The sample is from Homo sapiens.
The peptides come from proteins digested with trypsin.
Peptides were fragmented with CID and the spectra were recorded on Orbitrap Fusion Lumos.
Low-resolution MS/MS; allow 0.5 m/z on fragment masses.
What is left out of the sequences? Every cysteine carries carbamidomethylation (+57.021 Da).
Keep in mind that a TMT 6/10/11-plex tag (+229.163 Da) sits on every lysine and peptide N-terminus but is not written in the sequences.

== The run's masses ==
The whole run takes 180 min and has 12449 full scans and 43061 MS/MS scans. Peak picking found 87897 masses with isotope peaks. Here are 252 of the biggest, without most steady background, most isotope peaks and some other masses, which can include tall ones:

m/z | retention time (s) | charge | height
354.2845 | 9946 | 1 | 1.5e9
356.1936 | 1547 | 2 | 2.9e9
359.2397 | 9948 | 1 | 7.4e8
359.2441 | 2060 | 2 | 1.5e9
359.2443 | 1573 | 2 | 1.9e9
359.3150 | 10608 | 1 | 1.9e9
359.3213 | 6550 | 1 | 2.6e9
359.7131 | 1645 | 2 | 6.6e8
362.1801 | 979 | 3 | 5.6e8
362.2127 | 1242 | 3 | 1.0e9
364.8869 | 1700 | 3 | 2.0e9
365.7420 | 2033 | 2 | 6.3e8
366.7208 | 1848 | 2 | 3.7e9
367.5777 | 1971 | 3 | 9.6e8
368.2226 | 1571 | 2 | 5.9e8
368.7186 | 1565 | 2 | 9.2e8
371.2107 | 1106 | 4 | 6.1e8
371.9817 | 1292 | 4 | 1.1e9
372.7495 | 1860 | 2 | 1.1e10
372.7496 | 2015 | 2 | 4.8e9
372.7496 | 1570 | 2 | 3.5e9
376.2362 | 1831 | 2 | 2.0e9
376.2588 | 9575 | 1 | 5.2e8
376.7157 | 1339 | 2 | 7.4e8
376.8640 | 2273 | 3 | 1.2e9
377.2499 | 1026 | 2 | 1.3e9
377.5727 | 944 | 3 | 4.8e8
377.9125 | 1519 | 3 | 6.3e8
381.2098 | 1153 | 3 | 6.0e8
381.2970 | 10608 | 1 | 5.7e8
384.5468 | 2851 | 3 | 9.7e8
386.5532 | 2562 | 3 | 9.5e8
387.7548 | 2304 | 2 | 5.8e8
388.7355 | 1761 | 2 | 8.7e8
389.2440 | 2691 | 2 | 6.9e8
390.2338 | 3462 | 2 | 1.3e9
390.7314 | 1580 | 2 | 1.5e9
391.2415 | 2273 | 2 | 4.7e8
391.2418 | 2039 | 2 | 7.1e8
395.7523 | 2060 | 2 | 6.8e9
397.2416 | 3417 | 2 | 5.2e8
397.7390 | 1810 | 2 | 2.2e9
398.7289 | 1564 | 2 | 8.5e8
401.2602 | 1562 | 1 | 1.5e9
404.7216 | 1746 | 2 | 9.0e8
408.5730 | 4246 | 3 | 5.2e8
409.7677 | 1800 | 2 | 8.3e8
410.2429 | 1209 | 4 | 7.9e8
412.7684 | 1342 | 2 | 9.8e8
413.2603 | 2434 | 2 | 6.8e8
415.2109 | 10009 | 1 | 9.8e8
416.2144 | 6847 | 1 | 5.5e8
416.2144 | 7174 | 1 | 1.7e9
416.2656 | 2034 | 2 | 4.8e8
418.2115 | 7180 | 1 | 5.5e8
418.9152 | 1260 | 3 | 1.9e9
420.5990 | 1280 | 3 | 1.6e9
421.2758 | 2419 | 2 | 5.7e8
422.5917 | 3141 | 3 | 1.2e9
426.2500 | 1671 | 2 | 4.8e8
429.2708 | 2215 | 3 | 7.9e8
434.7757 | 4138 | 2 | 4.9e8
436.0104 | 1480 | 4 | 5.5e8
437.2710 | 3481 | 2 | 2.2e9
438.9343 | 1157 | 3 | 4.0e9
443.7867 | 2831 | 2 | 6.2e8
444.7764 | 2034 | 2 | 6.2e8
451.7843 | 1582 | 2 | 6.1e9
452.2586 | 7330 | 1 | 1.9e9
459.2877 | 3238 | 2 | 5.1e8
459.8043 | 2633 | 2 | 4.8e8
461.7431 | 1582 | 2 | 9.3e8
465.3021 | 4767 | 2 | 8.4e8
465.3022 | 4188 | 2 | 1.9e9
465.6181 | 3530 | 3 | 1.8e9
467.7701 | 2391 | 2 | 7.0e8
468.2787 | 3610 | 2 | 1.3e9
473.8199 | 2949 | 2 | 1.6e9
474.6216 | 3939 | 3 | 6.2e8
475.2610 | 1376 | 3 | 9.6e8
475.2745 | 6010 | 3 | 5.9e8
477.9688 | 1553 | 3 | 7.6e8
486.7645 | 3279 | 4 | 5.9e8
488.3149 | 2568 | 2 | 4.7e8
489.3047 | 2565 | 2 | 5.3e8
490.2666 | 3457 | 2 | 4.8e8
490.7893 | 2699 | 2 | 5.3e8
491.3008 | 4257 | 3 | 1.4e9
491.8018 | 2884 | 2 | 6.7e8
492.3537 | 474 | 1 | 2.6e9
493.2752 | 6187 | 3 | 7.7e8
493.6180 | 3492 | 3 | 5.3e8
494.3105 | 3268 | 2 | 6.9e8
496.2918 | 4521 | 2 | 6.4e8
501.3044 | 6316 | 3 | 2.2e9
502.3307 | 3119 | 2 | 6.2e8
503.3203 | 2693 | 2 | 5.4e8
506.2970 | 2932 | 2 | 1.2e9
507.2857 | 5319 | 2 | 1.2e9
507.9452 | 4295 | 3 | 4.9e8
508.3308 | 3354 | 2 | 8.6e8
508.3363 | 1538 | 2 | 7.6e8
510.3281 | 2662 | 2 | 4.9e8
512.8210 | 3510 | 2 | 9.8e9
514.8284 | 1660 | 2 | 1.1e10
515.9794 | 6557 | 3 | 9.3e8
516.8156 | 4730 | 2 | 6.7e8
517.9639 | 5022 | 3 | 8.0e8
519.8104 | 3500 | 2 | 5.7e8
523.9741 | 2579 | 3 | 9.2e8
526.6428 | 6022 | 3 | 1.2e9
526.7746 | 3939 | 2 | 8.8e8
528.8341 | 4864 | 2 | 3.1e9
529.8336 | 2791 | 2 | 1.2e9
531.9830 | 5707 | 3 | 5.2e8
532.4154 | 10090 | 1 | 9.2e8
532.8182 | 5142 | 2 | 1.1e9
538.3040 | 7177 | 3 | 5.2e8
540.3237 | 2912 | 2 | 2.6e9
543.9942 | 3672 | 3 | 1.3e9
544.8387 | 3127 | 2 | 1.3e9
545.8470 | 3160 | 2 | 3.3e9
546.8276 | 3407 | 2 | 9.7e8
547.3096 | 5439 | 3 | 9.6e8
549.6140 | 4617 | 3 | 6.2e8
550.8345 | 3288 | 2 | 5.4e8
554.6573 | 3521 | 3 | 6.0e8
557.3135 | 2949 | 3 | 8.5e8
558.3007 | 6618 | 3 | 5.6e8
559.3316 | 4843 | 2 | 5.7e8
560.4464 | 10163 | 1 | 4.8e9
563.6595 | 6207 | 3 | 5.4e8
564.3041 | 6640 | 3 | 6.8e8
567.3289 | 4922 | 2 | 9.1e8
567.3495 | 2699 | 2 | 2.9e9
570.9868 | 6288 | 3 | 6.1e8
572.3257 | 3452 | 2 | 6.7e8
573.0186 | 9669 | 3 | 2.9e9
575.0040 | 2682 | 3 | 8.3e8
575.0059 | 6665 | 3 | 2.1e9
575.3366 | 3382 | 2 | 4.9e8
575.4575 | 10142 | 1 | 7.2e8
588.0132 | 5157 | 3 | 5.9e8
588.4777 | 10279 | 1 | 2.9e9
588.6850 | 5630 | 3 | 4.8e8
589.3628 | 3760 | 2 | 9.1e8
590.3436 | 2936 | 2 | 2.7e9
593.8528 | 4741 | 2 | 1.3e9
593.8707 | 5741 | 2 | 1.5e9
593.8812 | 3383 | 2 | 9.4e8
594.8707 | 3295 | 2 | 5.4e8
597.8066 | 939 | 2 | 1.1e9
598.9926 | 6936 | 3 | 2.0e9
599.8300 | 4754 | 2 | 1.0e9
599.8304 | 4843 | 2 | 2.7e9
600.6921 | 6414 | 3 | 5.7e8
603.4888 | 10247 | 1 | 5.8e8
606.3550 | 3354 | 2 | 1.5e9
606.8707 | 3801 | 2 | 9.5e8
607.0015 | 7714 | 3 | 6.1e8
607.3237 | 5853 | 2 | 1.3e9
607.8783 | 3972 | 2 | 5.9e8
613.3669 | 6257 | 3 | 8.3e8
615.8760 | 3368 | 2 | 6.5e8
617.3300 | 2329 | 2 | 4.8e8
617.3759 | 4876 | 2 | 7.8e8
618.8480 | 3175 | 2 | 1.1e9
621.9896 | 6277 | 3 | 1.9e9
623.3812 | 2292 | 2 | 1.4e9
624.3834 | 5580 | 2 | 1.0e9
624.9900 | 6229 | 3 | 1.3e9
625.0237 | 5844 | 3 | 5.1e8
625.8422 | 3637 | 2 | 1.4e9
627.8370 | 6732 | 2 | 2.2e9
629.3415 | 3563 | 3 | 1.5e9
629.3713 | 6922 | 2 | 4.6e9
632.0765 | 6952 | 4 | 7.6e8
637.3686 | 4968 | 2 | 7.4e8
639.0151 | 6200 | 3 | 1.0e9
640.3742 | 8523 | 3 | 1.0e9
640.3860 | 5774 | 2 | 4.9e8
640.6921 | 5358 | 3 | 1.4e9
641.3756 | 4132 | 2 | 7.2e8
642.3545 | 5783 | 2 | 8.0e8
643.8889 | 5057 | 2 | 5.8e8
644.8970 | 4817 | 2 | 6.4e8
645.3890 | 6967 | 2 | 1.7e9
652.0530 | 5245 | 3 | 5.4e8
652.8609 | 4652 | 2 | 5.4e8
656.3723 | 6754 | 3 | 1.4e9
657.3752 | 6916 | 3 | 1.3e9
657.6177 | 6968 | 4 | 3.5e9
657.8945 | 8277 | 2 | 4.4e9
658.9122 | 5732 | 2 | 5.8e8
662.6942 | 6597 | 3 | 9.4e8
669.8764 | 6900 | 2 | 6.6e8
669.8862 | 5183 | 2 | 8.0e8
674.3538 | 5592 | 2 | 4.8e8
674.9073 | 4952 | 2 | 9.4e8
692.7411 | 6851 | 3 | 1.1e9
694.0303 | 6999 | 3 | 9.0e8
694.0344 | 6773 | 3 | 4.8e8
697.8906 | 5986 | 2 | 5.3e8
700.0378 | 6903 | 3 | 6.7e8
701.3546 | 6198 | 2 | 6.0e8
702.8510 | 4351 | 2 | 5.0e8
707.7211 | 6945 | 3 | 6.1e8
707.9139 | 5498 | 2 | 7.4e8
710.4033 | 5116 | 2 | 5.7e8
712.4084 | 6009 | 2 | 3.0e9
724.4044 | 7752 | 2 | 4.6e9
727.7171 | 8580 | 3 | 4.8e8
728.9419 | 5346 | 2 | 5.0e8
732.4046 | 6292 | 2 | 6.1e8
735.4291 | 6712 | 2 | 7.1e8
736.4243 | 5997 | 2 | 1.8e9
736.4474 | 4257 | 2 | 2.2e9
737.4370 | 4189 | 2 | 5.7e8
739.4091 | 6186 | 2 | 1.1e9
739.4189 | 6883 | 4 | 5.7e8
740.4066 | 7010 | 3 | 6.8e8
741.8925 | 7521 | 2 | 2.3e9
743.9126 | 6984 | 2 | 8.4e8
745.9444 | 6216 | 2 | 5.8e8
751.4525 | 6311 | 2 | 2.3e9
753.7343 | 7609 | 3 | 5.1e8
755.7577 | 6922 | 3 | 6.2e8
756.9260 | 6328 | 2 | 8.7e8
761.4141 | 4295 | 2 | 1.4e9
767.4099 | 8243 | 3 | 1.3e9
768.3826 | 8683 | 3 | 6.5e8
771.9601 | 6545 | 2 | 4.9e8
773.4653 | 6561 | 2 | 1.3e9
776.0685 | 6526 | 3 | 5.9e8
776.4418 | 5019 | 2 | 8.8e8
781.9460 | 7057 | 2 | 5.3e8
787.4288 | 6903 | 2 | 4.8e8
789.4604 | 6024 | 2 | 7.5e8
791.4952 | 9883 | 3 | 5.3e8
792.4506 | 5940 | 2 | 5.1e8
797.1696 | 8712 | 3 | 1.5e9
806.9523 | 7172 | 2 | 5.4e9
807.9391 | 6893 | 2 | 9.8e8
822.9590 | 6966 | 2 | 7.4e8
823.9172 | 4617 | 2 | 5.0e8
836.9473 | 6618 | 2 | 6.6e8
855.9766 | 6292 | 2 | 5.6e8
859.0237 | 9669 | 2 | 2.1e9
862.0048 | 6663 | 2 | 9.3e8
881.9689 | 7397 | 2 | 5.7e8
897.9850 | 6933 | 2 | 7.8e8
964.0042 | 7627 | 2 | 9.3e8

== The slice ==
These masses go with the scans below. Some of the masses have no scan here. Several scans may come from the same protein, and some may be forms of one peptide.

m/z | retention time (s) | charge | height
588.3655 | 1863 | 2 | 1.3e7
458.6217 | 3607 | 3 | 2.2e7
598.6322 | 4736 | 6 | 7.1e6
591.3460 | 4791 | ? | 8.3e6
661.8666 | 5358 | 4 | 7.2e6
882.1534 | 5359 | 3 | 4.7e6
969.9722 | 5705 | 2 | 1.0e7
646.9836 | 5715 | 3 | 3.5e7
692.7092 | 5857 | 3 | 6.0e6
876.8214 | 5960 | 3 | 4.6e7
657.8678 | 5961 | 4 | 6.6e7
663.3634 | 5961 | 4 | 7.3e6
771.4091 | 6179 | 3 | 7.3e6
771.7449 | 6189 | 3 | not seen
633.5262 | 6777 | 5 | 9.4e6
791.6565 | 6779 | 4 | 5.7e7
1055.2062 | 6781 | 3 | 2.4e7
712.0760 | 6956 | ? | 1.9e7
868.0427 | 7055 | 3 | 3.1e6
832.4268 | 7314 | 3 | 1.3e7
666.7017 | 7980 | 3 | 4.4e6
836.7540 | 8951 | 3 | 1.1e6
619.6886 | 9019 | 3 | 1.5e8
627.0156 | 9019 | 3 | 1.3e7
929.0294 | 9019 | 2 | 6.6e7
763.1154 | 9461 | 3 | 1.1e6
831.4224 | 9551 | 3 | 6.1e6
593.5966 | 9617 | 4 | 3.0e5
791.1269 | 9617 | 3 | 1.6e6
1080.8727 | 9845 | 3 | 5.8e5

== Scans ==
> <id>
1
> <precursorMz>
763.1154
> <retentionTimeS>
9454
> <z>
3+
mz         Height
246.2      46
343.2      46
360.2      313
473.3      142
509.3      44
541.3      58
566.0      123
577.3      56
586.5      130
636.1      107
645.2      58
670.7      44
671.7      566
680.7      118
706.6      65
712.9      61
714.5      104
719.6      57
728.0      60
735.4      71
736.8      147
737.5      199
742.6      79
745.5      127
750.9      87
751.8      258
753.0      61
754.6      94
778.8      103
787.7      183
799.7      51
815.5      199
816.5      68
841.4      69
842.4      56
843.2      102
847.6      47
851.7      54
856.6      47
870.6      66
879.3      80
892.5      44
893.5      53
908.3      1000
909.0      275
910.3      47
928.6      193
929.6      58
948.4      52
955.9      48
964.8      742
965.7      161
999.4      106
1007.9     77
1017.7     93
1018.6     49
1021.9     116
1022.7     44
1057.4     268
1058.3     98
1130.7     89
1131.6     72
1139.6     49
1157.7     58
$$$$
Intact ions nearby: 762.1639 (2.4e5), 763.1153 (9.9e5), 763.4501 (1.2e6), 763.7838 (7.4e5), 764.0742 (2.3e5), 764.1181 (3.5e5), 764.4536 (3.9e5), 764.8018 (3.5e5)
First choice: VLVGGGTGFIGTALTQLLNAR
Est. probability: 99%
Fragment matches: y2 at 246.2, y3 at 360.2, y4 at 473.3, y5 at 586.5, y6 at 714.5, y7 at 815.5, y8 at 928.6, y11 at 1157.7, b3 at 541.3, b8 at 870.6, b9 at 1017.7, b10 at 1130.7, b10(2+) at 566.0, b13(2+) at 680.7, b14(2+) at 736.8, b15(2+) at 787.7, b16(2+) at 851.7, b17(2+) at 908.3, b18(2+) at 964.8, b19(2+) at 1021.9, b20(2+) at 1057.4, y3-17 at 343.2, y11-18 at 1139.6, b13-18(2+) at 671.7, b14-18(2+) at 728.0, y12(2+) or b12-18(2+) at 636.1, y7 M+1 at 816.5, y8 M+1 at 929.6, b9 M+1 at 1018.6, b10 M+1 at 1131.6

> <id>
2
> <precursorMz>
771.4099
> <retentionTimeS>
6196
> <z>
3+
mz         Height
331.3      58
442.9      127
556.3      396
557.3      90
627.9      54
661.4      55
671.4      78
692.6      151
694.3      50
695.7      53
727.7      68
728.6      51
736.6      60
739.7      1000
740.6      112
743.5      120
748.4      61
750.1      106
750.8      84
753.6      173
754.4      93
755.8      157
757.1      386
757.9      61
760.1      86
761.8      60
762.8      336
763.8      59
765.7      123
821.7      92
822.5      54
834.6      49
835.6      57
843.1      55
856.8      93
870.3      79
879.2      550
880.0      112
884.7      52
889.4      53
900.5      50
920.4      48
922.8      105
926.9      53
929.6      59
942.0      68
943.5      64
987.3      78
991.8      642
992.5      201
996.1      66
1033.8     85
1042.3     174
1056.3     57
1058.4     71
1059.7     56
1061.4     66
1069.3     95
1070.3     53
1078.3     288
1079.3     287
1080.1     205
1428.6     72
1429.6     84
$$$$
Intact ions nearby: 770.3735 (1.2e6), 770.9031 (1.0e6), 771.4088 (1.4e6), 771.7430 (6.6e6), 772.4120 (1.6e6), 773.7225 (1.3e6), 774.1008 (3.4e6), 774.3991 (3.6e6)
First choice: TPVKPSSVEEEDSFFR
Est. probability: 99%
Fragment matches: y4 at 556.3, y5 at 671.4, y7 at 929.6, y8 at 1058.4, y12 at 1428.6, y15(2+) at 991.8, b1 at 331.3, b4(2+) at 442.9, b8(2+) at 627.9, b9(2+) at 692.6, b10(2+) at 757.1, b11(2+) at 821.7, b12(2+) at 879.2, b13(2+) at 922.8, b14(2+) at 996.1, b15(2+) at 1069.3, p-18(3+) at 765.7, y4 M+1 at 557.3

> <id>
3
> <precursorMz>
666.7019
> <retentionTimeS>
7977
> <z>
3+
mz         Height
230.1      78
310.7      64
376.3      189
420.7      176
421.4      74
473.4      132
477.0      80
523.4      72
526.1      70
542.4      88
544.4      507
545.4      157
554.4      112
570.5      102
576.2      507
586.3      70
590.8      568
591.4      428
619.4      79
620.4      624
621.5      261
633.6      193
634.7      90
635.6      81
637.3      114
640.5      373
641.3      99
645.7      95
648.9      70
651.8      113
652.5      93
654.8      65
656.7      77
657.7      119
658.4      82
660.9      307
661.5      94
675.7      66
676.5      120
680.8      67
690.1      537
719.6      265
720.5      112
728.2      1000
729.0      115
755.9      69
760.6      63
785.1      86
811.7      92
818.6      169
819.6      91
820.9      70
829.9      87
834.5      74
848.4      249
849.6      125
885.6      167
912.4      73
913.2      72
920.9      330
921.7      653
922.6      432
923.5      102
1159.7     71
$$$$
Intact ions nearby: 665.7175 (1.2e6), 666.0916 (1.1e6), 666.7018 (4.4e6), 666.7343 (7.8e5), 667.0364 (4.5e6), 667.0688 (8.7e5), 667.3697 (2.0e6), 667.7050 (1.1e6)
First choice: AQDEGLLSDVVPFK + a sodium ion in place of a proton (+21.982 Da) (site open)
Est. probability: 90%
Fragment matches: y1 at 376.3, y2 at 523.4, y3 at 620.4, y3(2+) at 310.7, y5 at 818.6, y10(2+) at 652.5, y11(2+) at 728.2, b3 at 544.4, b9(2+) at 590.8, b10(2+) at 640.5, b11(2+) at 690.1, b6-17 at 848.4, y4 or y11-17(2+) at 719.6, p-18(3+) at 660.9, b3 M+1 at 545.4, y3 M+1 at 621.5, y5 M+1 at 819.6

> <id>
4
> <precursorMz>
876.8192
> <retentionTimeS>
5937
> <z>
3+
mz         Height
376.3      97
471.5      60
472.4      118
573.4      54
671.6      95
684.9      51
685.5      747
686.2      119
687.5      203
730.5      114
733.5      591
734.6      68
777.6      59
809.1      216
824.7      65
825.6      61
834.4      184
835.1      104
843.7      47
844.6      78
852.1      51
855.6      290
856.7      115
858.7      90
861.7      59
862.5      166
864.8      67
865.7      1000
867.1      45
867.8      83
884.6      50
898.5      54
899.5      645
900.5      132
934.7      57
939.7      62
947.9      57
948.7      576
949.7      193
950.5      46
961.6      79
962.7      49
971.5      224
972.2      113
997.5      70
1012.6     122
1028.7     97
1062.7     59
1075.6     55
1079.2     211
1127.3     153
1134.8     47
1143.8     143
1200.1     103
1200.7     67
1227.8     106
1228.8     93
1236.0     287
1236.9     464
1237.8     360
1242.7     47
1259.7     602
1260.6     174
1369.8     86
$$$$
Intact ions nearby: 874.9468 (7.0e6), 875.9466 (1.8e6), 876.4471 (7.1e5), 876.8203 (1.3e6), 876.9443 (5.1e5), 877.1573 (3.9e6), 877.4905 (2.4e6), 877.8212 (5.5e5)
First choice: LETNPDIKPSNVEPMEK
Est. probability: 99%
Fragment matches: y1 at 376.3, y4 at 733.5, y5 at 862.5, y6 at 961.6, y7 at 1075.6, y9 at 1259.7, y10(2+) at 809.1, y11(2+) at 865.7, y13(2+) at 971.5, y14(2+) at 1028.7, y15(2+) at 1079.2, y16(2+) at 1143.8, b2 at 472.4, b3 at 573.4, b4 at 687.5, b6 at 899.5, b7 at 1012.6, b8 at 1369.8, b8(2+) at 685.5, b10(2+) at 777.6, b11(2+) at 834.4, b13(2+) at 948.7, b15(2+) at 1062.7, b16(2+) at 1127.3, y5-18 at 844.6, y9-17 at 1242.7, y16-18(2+) at 1134.8, b13-18(2+) at 939.7, y4 M+1 at 734.6, b6 M+1 at 900.5, y9 M+1 at 1260.6

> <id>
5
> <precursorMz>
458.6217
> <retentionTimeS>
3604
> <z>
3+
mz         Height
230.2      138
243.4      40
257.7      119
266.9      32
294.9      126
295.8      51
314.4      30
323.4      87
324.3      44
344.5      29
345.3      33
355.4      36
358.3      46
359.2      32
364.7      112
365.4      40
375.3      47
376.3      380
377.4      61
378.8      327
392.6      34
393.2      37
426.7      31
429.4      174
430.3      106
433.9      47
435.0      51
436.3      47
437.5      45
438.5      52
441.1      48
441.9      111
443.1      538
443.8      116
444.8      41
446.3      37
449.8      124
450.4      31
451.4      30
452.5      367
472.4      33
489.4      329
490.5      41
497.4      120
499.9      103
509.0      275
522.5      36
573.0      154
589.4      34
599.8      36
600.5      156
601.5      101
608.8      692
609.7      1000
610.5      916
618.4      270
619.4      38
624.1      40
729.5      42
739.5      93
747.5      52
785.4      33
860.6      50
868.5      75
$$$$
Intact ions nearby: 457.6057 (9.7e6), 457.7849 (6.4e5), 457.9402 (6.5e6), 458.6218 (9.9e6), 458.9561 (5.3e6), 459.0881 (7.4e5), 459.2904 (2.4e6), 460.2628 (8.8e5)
First choice: QRLEELK
Est. probability: 99%
Fragment matches: y1 at 376.3, y2 at 489.4, y3 at 618.4, y4 at 747.5, y5 at 860.6, y6(2+) at 509.0, b2(2+) at 257.7, b4(2+) at 378.8, b5(2+) at 443.1, y3-18 at 600.5, b2-17 at 497.4, b6(2+) or y6-18(2+) at 499.9, p-18(3+) at 452.5, y1 M+1 at 377.4, y2 M+1 at 490.5, y3 M+1 at 619.4

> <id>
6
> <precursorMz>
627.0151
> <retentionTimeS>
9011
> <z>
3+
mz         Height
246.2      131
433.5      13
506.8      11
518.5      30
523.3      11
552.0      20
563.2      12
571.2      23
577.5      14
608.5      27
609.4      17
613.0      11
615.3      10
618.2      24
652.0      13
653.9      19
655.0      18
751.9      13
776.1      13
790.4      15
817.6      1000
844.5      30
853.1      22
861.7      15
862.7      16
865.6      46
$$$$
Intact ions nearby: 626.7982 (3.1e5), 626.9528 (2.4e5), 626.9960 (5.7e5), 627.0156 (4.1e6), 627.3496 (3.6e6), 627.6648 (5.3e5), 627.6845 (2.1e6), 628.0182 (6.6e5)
First choice: VIEASDVVLEVLDAR + a sodium ion in place of a proton (+21.982 Da) (site open)
Est. probability: 40%
Close rivals: something unlisted, 60%
Fragment matches: y2 at 246.2, y9(2+) at 518.5, b3 at 571.2, b6 at 844.5, b13(2+) at 817.6, b14(2+) at 853.1

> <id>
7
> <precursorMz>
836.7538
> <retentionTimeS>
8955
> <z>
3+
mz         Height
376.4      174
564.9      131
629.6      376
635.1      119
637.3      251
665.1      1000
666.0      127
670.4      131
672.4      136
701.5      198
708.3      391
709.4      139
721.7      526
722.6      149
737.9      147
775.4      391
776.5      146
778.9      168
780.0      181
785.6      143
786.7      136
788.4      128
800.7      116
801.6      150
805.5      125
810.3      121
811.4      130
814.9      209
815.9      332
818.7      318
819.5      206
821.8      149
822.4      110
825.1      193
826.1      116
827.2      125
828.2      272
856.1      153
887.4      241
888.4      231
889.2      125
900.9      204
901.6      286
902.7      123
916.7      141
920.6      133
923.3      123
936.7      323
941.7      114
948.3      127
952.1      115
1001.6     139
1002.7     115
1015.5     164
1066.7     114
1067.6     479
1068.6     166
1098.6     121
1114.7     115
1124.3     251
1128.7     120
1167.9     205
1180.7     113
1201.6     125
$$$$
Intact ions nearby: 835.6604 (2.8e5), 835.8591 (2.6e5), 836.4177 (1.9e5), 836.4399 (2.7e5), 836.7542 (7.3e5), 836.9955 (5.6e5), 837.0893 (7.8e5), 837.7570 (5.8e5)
First choice: QEDVSVQLEALDIMADM[+15.9949]LSR
Est. probability: 98%
Fragment matches: y5 at 637.3, y6 at 708.3, y10 at 1180.7, y14(2+) at 811.4, b5 at 788.4, b6 at 887.4, b7 at 1015.5, b9(2+) at 629.6, b10(2+) at 665.1, b11(2+) at 721.7, b12(2+) at 778.9, b15(2+) at 936.7, b17(2+) at 1067.6, b18(2+) at 1124.3, b19(2+) at 1167.9, y6 M+1 at 709.4

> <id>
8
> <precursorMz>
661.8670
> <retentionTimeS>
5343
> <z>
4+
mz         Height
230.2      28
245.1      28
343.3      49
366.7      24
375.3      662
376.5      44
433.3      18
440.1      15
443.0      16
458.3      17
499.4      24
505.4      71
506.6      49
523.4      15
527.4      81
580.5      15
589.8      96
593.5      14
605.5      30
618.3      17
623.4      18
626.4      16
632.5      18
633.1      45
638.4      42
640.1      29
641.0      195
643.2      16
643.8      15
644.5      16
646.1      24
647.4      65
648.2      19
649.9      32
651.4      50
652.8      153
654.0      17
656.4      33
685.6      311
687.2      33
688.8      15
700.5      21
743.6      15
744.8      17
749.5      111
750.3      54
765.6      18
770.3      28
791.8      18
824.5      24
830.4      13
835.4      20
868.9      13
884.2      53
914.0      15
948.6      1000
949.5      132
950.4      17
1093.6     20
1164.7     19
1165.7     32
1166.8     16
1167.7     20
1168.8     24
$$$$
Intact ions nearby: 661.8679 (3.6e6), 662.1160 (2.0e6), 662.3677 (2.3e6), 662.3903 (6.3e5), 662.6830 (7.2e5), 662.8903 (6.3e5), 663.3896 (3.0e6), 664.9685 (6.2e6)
Against scan 4, this peptide measures about 16.00 Da heavier. Recurring here: scan 4's b8(2+) and b13(2+). Shifted by that mass: scan 4's y4 to 749.5.
First choice: LETNPDIKPSNVEPM[+15.9949]EK
Est. probability: 99%
Fragment matches: y2 at 505.4, y4 at 749.5, y4(2+) at 375.3, y8(2+) at 589.8, y9(2+) at 638.4, b1 at 343.3, b8(2+) at 685.6, b12(2+) at 884.2, b13(2+) at 948.6, y4 M+1 at 750.3

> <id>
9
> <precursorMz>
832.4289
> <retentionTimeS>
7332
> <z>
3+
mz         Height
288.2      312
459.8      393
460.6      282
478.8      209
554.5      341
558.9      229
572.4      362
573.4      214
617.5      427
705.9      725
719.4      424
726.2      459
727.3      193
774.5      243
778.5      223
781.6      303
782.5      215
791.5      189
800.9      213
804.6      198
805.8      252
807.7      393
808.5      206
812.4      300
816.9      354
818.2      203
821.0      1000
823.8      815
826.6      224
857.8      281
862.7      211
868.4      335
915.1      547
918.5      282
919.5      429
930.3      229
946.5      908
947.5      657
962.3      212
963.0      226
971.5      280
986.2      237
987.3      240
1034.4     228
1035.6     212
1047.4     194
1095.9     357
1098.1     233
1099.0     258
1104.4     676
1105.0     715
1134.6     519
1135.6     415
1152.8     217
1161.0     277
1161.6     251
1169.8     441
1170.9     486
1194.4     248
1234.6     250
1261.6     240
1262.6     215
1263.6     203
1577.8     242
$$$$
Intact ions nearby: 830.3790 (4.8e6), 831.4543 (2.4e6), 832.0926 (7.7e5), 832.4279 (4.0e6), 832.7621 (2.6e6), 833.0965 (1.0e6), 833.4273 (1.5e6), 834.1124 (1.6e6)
First choice: QVDFLN[+0.9840]WEVTDHNLHELR
Est. probability: 55%
Close rivals: QVDFLNWEVTDHNLHELR with an M+1 precursor, 25%; QVDFLNWEVTDHN[+0.9840]LHELR, 10%
Fragment matches, taking the likeliest candidate: y2 at 288.2, y6 at 781.6, y7 at 918.5, y7(2+) at 459.8, y9 at 1134.6, y10(2+) at 617.5, b3 at 572.4, b4 at 719.4, b11 at 1577.8, b12(2+) at 857.8, b13(2+) at 915.1, b14(2+) at 971.5, b16(2+) at 1104.4, b17(2+) at 1161.0, y9-18(2+) at 558.9, a6 at 919.5, a8 at 1234.6, y15(2+) or b14-18(2+) at 962.3, p-18(3+) at 826.6, y9 M+1 at 1135.6

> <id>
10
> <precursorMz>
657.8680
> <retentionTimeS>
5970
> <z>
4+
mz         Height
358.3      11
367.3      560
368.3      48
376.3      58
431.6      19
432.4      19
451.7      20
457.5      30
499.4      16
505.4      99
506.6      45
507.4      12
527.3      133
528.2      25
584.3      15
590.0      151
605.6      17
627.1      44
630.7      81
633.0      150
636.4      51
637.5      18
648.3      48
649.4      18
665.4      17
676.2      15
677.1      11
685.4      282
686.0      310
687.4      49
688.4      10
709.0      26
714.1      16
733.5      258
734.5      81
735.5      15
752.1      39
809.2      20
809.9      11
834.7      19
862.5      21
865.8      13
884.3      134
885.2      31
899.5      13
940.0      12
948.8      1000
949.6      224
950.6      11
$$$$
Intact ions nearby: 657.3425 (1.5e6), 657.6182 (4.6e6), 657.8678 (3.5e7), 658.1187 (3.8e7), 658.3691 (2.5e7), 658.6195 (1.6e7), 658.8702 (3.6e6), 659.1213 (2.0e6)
The same neutral mass as scan 4, at another charge. Shared peaks include scan 4's b4, b8(2+), b13(2+), y1, y4, y5 and y10(2+).
First choice: LETNPDIKPSNVEPMEK
Est. probability: 99%
Fragment matches: y1 at 376.3, y2 at 505.4, y3 at 636.4, y4 at 733.5, y4(2+) at 367.3, y5 at 862.5, y9(2+) at 630.7, y10(2+) at 809.2, b4 at 687.4, b8(2+) at 685.4, b12(2+) at 884.3, b13(2+) at 948.8, y2 M+1 at 506.6, y3 M+1 at 637.5, b4 M+1 at 688.4, y4 M+1 at 734.5

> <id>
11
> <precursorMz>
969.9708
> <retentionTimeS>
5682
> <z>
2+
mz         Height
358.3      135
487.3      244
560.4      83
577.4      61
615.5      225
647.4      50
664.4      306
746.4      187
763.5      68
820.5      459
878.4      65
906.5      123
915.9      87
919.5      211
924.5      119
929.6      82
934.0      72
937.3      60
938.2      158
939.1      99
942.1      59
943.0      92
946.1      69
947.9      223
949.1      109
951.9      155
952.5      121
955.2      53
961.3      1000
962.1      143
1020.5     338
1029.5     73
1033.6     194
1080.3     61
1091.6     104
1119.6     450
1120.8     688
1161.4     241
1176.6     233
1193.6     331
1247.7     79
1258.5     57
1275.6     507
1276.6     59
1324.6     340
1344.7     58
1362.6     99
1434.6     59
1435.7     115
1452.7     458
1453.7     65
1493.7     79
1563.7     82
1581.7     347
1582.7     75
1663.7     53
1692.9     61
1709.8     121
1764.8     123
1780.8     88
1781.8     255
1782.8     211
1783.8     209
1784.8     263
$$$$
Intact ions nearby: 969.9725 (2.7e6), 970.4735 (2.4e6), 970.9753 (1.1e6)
First choice: QEQMCNVGVSMGLTR
Est. probability: 99%
Fragment matches: y5 at 577.4, y6 at 664.4, y7 at 763.5, y8 at 820.5, y9 at 919.5, y10 at 1033.6, y11 at 1193.6, y12 at 1324.6, y13 at 1452.7, y14 at 1581.7, b1 at 358.3, b2 at 487.3, b3 at 615.5, b4 at 746.4, b5 at 906.5, b6 at 1020.5, b7 at 1119.6, b8 at 1176.6, b9 at 1275.6, b10 at 1362.6, b11 at 1493.7, b13 at 1663.7, b14 at 1764.8, y6-17 at 647.4, y13-18 at 1434.6, y13-17 at 1435.7, y14-18 at 1563.7, b9-17 at 1258.5, b10-18 at 1344.7, a5 at 878.4, a7 at 1091.6, a9 at 1247.7, p-18(2+) at 961.3, b9 M+1 at 1276.6, y13 M+1 at 1453.7, y14 M+1 at 1582.7

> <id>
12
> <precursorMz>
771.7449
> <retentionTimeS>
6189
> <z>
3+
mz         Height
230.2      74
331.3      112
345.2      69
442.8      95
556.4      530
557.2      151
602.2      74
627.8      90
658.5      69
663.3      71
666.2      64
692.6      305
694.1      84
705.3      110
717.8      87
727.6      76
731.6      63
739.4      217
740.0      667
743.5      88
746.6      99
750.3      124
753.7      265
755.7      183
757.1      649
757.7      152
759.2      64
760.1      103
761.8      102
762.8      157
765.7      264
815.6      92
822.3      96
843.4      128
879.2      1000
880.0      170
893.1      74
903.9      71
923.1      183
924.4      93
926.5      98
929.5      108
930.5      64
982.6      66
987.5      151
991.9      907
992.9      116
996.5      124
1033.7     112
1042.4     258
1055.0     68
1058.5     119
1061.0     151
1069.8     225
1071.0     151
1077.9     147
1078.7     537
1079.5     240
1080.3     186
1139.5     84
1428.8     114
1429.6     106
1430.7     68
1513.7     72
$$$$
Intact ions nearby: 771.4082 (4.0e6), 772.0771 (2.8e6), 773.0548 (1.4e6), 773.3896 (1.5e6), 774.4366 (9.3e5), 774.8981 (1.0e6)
First choice: TPVKPSSVEEEDSFFR with an M+1 precursor
Est. probability: 99%
Fragment matches: y4 at 556.4, y7 at 929.5, y8 at 1058.5, y11(2+) at 666.2, y12 at 1428.8, y15(2+) at 991.9, b1 at 331.3, b4(2+) at 442.8, b8(2+) at 627.8, b9(2+) at 692.6, b10(2+) at 757.1, b12(2+) at 879.2, b14(2+) at 996.5, b15(2+) at 1069.8, y9-18 at 1139.5, y15-18(2+) at 982.6, p-18(3+) at 765.7, y4 M+1 at 557.2, y7 M+1 at 930.5

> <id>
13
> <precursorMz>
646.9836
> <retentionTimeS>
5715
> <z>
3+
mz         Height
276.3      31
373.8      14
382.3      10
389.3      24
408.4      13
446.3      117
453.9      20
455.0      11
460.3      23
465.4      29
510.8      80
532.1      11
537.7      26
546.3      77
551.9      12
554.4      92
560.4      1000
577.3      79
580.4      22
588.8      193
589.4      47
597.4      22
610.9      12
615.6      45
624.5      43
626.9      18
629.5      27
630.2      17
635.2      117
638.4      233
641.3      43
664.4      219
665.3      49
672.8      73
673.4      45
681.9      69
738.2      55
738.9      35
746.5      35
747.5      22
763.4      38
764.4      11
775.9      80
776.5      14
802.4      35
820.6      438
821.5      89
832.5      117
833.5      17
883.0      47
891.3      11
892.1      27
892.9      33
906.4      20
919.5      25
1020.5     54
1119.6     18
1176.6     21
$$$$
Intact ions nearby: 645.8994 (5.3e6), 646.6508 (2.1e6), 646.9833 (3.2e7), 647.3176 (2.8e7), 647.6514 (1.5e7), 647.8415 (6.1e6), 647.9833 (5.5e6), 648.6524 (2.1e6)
The same neutral mass as scan 11, at another charge. Recurring here: scan 11's b6, b7, b8, y5, y6, y7, y8 and y9.
First choice: QEQMCNVGVSMGLTR
Est. probability: 99%
Fragment matches: y2 at 276.3, y3 at 389.3, y4 at 446.3, y5 at 577.3, y6 at 664.4, y7 at 763.4, y8 at 820.6, y9 at 919.5, y9(2+) at 460.3, b5 at 906.4, b6 at 1020.5, b7 at 1119.6, b7(2+) at 560.4, b8 at 1176.6, b9(2+) at 638.4, b10(2+) at 681.9, b12(2+) at 775.9, b13(2+) at 832.5, b14(2+) at 883.0, y8-18 at 802.4, y6 M+1 at 665.3, y7 M+1 at 764.4, y8 M+1 at 821.5

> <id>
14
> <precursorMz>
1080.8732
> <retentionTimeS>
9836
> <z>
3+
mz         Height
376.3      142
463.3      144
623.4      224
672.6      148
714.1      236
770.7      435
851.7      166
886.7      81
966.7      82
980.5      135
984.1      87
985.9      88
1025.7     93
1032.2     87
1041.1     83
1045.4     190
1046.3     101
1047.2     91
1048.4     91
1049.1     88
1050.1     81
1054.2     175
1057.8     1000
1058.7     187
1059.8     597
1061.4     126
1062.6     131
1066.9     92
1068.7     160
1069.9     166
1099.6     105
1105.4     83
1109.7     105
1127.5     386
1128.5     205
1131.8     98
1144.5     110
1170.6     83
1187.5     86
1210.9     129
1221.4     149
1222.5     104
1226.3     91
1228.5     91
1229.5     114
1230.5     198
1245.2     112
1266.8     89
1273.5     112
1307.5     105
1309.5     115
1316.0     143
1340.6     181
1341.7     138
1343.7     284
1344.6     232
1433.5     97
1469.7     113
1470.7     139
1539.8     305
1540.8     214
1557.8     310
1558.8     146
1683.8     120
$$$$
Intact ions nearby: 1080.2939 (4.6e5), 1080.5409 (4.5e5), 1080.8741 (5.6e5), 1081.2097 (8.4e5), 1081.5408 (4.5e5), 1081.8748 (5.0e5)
First choice: AAEQILEDMITIDVENVM[+15.9949]EDICSK
Est. probability: 99%
Fragment matches: y1 at 376.3, y2 at 463.3, y3 at 623.4, y6 at 980.5, y7 at 1127.5, y9 at 1340.6, y10 at 1469.7, y12 at 1683.8, y23(2+) at 1470.7, b8 at 1099.6, b9 at 1230.5, b10 at 1343.7, b12 at 1557.8, b14(2+) at 886.7, b17(2+) at 1057.8, b21(2+) at 1309.5, b23(2+) at 1433.5, y16-18(2+) at 1062.6, b12-18 at 1539.8, b12-18(2+) at 770.7, y7 M+1 at 1128.5, y9 M+1 at 1341.7, b10 M+1 at 1344.6, b12-18 M+1 at 1540.8, b12 M+1 at 1558.8

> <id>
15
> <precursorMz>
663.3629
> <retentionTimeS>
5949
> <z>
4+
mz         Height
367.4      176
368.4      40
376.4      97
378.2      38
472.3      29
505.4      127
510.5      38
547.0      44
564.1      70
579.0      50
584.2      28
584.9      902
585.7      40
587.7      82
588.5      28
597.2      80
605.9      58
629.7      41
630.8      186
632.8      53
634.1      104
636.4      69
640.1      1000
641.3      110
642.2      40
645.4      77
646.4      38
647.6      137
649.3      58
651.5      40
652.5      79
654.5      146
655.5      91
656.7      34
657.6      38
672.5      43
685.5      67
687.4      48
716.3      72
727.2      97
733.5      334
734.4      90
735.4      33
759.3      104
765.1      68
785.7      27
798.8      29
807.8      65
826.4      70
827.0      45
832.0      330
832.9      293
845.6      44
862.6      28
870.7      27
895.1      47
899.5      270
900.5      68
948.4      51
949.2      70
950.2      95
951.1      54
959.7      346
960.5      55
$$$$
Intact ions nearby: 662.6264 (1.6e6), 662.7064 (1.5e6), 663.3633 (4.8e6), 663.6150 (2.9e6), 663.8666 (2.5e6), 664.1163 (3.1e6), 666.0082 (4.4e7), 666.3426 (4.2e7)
First choice: no confident match

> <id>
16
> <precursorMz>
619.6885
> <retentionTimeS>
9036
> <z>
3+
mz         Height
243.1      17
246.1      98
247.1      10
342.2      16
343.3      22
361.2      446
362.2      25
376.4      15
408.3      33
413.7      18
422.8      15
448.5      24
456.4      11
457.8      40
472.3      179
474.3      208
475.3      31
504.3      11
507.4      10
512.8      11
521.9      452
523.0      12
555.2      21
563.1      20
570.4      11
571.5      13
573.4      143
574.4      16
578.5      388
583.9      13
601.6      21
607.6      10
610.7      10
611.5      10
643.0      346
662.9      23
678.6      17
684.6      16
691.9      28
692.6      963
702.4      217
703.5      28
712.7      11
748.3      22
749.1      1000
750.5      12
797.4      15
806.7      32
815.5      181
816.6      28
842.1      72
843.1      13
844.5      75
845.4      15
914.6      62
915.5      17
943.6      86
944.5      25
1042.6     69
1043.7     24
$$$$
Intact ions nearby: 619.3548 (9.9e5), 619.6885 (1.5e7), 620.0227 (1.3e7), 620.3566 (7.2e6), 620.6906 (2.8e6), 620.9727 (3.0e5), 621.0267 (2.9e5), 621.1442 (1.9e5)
First choice: VIEASDVVLEVLDAR
Est. probability: 99%
Fragment matches: y2 at 246.1, y3 at 361.2, y4 at 474.3, y5 at 573.4, y6 at 702.4, y7 at 815.5, y7(2+) at 408.3, y8 at 914.6, y8(2+) at 457.8, b6 at 844.5, b7 at 943.6, b7(2+) at 472.3, b8 at 1042.6, b8(2+) at 521.9, b9(2+) at 578.5, b10(2+) at 643.0, b11(2+) at 692.6, b12(2+) at 749.1, b13(2+) at 806.7, b14(2+) at 842.1, y3-18 at 343.3, y3 M+1 at 362.2, y4 M+1 at 475.3, y5 M+1 at 574.4, y6 M+1 at 703.5, b6 M+1 at 845.4, y8 M+1 at 915.5, b7 M+1 at 944.5, b8 M+1 at 1043.7

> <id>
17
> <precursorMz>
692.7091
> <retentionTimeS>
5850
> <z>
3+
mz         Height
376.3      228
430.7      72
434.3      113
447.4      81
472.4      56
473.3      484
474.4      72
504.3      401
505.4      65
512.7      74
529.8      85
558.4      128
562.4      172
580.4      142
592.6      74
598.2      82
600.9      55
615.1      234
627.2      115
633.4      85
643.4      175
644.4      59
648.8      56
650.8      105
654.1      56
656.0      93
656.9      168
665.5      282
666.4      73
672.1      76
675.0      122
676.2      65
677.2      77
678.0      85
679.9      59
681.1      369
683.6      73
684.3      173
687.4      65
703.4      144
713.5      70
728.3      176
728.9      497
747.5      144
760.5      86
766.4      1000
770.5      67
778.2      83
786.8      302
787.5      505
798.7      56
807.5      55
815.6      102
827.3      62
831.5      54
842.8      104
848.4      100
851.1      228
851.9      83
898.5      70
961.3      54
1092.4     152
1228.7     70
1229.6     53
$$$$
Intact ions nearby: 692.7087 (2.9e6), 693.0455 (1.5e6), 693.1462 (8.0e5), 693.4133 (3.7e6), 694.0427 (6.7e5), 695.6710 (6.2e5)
First choice: ALDLQQCGLTNEGAK
Est. probability: 99%
Fragment matches: y1 at 376.3, y2 at 447.4, y3 at 504.3, y4 at 633.4, y5 at 747.5, y6 at 848.4, y10(2+) at 654.1, b5 at 770.5, b6 at 898.5, b7(2+) at 529.8, b8(2+) at 558.4, b9 at 1228.7, b9(2+) at 615.1, b10(2+) at 665.5, b12(2+) at 786.8, b13(2+) at 815.6, b14(2+) at 851.1, y6-17 at 831.5, y7-18(2+) at 472.4, b11-18(2+) at 713.5, y3 M+1 at 505.4, b9 M+1 at 1229.6

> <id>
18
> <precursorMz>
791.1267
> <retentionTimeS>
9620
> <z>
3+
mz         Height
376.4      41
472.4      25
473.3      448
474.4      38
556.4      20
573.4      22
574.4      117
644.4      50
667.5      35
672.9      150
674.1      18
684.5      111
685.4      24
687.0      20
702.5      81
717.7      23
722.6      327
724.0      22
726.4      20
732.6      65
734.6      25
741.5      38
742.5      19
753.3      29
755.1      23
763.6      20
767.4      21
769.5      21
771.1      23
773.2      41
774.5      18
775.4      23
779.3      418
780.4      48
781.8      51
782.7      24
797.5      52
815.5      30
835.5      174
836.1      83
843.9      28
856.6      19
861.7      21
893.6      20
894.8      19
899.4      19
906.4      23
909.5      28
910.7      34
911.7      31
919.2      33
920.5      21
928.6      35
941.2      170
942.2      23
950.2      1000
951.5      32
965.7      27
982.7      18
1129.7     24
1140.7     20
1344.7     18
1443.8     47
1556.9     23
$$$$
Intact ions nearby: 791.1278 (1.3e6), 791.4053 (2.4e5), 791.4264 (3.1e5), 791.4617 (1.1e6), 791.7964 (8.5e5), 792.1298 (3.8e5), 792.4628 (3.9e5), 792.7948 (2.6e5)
First choice: LLYDTFSAFGVILQTPK
Est. probability: 99%
Fragment matches: y1 at 376.4, y2 at 473.3, y3 at 574.4, y4 at 702.5, y5 at 815.5, y6 at 928.6, b5 at 835.5, b9(2+) at 644.4, b10 at 1344.7, b10(2+) at 672.9, b11 at 1443.8, b11(2+) at 722.6, b12 at 1556.9, b12(2+) at 779.3, b15(2+) at 950.2, y4-18 at 684.5, y5-18 at 797.5, b15-18(2+) at 941.2, y2 M+1 at 474.4

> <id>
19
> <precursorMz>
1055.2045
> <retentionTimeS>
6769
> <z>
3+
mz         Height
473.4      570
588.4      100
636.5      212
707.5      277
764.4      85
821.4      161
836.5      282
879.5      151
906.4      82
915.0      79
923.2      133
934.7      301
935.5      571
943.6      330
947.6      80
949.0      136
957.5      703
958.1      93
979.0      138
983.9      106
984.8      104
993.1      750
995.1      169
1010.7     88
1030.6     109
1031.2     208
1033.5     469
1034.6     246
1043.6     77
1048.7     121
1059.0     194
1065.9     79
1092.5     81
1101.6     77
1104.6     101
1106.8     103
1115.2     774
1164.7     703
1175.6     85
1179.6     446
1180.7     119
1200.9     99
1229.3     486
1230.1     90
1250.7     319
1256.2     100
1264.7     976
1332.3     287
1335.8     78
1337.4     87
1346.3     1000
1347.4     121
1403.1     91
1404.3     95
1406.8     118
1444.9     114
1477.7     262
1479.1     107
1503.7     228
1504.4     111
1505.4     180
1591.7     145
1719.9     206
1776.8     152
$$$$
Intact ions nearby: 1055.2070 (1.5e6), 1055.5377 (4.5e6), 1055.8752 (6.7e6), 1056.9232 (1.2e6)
First choice: EGGQYGLVAACAAGGQGHAMIVEAYPK
Est. probability: 99%
Fragment matches: y2 at 473.4, y3 at 636.5, y4 at 707.5, y5 at 836.5, y6 at 935.5, y7 at 1048.7, y8 at 1179.6, y9 at 1250.7, y11 at 1444.9, y15(2+) at 879.5, y16(2+) at 915.0, y17(2+) at 995.1, y19(2+) at 1065.9, y22(2+) at 1200.9, y26(2+) at 1403.1, b5 at 764.4, b6 at 821.4, b7 at 934.7, b8 at 1033.5, b9 at 1104.6, b10 at 1175.6, b11 at 1335.8, b12 at 1406.8, b13 at 1477.7, b15 at 1591.7, b16 at 1719.9, b17 at 1776.8, b18(2+) at 957.5, b19(2+) at 993.1, b20(2+) at 1059.0, b21(2+) at 1115.2, b22(2+) at 1164.7, b23(2+) at 1229.3, b24(2+) at 1264.7, y18(2+) or y7-18 at 1030.6, b25-18(2+) or y24-18(2+) at 1337.4, y24(2+) or b25(2+) at 1346.3, b8 M+1 at 1034.6, y8 M+1 at 1180.7

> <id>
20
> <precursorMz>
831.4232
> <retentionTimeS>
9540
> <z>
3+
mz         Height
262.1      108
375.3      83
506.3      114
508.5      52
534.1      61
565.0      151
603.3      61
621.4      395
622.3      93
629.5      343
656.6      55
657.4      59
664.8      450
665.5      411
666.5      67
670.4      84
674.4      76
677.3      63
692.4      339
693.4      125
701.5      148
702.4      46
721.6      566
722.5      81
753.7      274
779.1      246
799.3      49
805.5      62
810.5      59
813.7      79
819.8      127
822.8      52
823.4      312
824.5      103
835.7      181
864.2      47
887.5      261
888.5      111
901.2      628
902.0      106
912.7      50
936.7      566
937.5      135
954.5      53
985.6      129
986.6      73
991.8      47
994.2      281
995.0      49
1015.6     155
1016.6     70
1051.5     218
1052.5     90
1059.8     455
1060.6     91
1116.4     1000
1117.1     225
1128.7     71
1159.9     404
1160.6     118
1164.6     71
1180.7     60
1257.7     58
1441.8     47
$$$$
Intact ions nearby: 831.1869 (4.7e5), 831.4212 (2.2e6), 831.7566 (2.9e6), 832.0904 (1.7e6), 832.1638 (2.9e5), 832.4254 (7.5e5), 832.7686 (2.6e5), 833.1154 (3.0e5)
Compared with scan 7, the neutral mass is about 15.99 Da lighter. Shared peaks include that scan's b6, b7, b9(2+), b10(2+), b11(2+), b12(2+) and b15(2+). Moved by the same mass, divided by the ion's charge: that scan's b17(2+) to 1059.8, b18(2+) to 1116.4, b19(2+) to 1159.9, y5 to 621.4, y6 to 692.4.
First choice: QEDVSVQLEALDIMADMLSR
Est. probability: 99%
Fragment matches: y2 at 262.1, y3 at 375.3, y4 at 506.3, y5 at 621.4, y6 at 692.4, y7 at 823.4, y9 at 1051.5, y10 at 1164.6, b4 at 701.5, b6 at 887.5, b7 at 1015.6, b8 at 1128.7, b8(2+) at 565.0, b9 at 1257.7, b9(2+) at 629.5, b10(2+) at 664.8, b11 at 1441.8, b11(2+) at 721.6, b12(2+) at 779.1, b13(2+) at 835.7, b14(2+) at 901.2, b15(2+) at 936.7, b16(2+) at 994.2, b17(2+) at 1059.8, b18(2+) at 1116.4, b19(2+) at 1159.9, y5-18 at 603.3, y7-18 at 805.5, y5 M+1 at 622.3, y6 M+1 at 693.4, b4 M+1 at 702.4, y7 M+1 at 824.5, b6 M+1 at 888.5, b7 M+1 at 1016.6, y9 M+1 at 1052.5

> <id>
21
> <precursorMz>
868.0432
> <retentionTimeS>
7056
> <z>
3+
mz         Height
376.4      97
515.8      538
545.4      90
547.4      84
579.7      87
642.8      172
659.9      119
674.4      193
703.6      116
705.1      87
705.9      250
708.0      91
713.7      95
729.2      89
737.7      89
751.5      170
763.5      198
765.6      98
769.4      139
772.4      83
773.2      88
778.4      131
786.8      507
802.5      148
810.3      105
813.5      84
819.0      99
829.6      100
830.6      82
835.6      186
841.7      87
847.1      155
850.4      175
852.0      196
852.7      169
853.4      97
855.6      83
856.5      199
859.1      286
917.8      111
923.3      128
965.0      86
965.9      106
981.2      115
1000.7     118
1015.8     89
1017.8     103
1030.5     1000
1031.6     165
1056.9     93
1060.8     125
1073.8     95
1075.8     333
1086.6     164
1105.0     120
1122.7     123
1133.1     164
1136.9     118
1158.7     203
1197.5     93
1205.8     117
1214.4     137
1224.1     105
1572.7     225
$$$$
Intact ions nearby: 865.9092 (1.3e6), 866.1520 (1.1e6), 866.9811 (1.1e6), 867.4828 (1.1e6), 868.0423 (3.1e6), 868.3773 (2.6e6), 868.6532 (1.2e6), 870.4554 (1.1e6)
First choice: WEAFCCNSCGAPMQGDDVLR
Est. probability: 90%
Fragment matches: y6 at 674.4, y7 at 802.5, y9 at 1030.5, y9(2+) at 515.8, y11 at 1158.7, y11(2+) at 579.7, y12(2+) at 659.9, y13(2+) at 703.6, b2 at 545.4, b4 at 763.5, b7 at 1197.5, b11 at 1572.7, b11(2+) at 786.8, b12(2+) at 835.6, b14(2+) at 965.0, b19-18(2+) at 1205.8, b10(2+) or y14-18(2+) at 751.5, y9 M+1 at 1031.6

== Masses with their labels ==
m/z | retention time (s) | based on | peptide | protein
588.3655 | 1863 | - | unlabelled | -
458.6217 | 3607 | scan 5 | QRLEELK | GNL3 (or a close relative)
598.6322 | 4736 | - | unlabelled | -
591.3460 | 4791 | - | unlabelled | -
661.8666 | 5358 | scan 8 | LETNPDIKPSNVEPM[+15.9949]EK | GNL3
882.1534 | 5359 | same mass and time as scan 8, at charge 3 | LETNPDIKPSNVEPM[+15.9949]EK | GNL3
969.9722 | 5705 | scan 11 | QEQMCNVGVSMGLTR | GNL3
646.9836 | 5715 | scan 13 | QEQMCNVGVSMGLTR | GNL3
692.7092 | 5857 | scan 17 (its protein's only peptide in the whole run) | ALDLQQCGLTNEGAK | CEP78 (rests on one peptide)
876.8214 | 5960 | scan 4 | LETNPDIKPSNVEPMEK | GNL3
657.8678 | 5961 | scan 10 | LETNPDIKPSNVEPMEK | GNL3
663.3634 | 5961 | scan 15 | unlabelled | -
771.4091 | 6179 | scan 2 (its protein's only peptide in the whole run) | TPVKPSSVEEEDSFFR | AFF4 (rests on one peptide)
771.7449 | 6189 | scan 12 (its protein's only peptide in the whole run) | TPVKPSSVEEEDSFFR with an M+1 precursor | AFF4 (rests on one peptide)
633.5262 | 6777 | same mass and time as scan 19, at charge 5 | EGGQYGLVAACAAGGQGHAMIVEAYPK | HADHB
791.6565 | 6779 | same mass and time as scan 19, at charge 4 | EGGQYGLVAACAAGGQGHAMIVEAYPK | HADHB
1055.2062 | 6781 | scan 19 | EGGQYGLVAACAAGGQGHAMIVEAYPK | HADHB
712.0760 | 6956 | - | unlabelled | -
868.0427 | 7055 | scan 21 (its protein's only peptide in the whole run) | WEAFCCNSCGAPMQGDDVLR | SMYD4 (rests on one peptide)
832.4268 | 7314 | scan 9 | QVDFLN[+0.9840]WEVTDHNLHELR (uncertain) | IMP3
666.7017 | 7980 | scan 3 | AQDEGLLSDVVPFK and a sodium ion in place of a proton (+21.982 Da), position not fixed by the fragments | HADHB
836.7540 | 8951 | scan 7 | QEDVSVQLEALDIMADM[+15.9949]LSR | CAND1
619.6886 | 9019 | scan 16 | VIEASDVVLEVLDAR | GNL3
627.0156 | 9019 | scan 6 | VIEASDVVLEVLDAR and a sodium ion in place of a proton (+21.982 Da), position not fixed by the fragments (only a guess) | GNL3, if the peptide is right
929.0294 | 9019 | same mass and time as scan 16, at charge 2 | VIEASDVVLEVLDAR | GNL3
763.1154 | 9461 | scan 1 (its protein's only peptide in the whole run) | VLVGGGTGFIGTALTQLLNAR | SDR39U1 (rests on one peptide)
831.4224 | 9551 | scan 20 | QEDVSVQLEALDIMADMLSR | CAND1
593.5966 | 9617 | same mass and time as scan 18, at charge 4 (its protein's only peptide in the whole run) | LLYDTFSAFGVILQTPK | SF3B4 (rests on one peptide)
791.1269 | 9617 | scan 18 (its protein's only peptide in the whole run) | LLYDTFSAFGVILQTPK | SF3B4 (rests on one peptide)
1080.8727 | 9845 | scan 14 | AAEQILEDMITIDVENVM[+15.9949]EDICSK | NUP160

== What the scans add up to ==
- Scans 3 and 19: 2 peptides of Trifunctional enzyme subunit beta, mitochondrial (HADHB, P55084). These scans cover residues 255-268 and 448-474 of its 474 residues.
- Scans 4, 5, 8, 10, 11, 13 and 16: 4 peptides of Guanine nucleotide-binding protein-like 3 (GNL3, Q9BVP2). These scans cover residues 69-75, 92-108, 137-151 and 276-290 of its 549 residues. 1 of the peptides could also come from a close relative. Scan 6 may belong here too.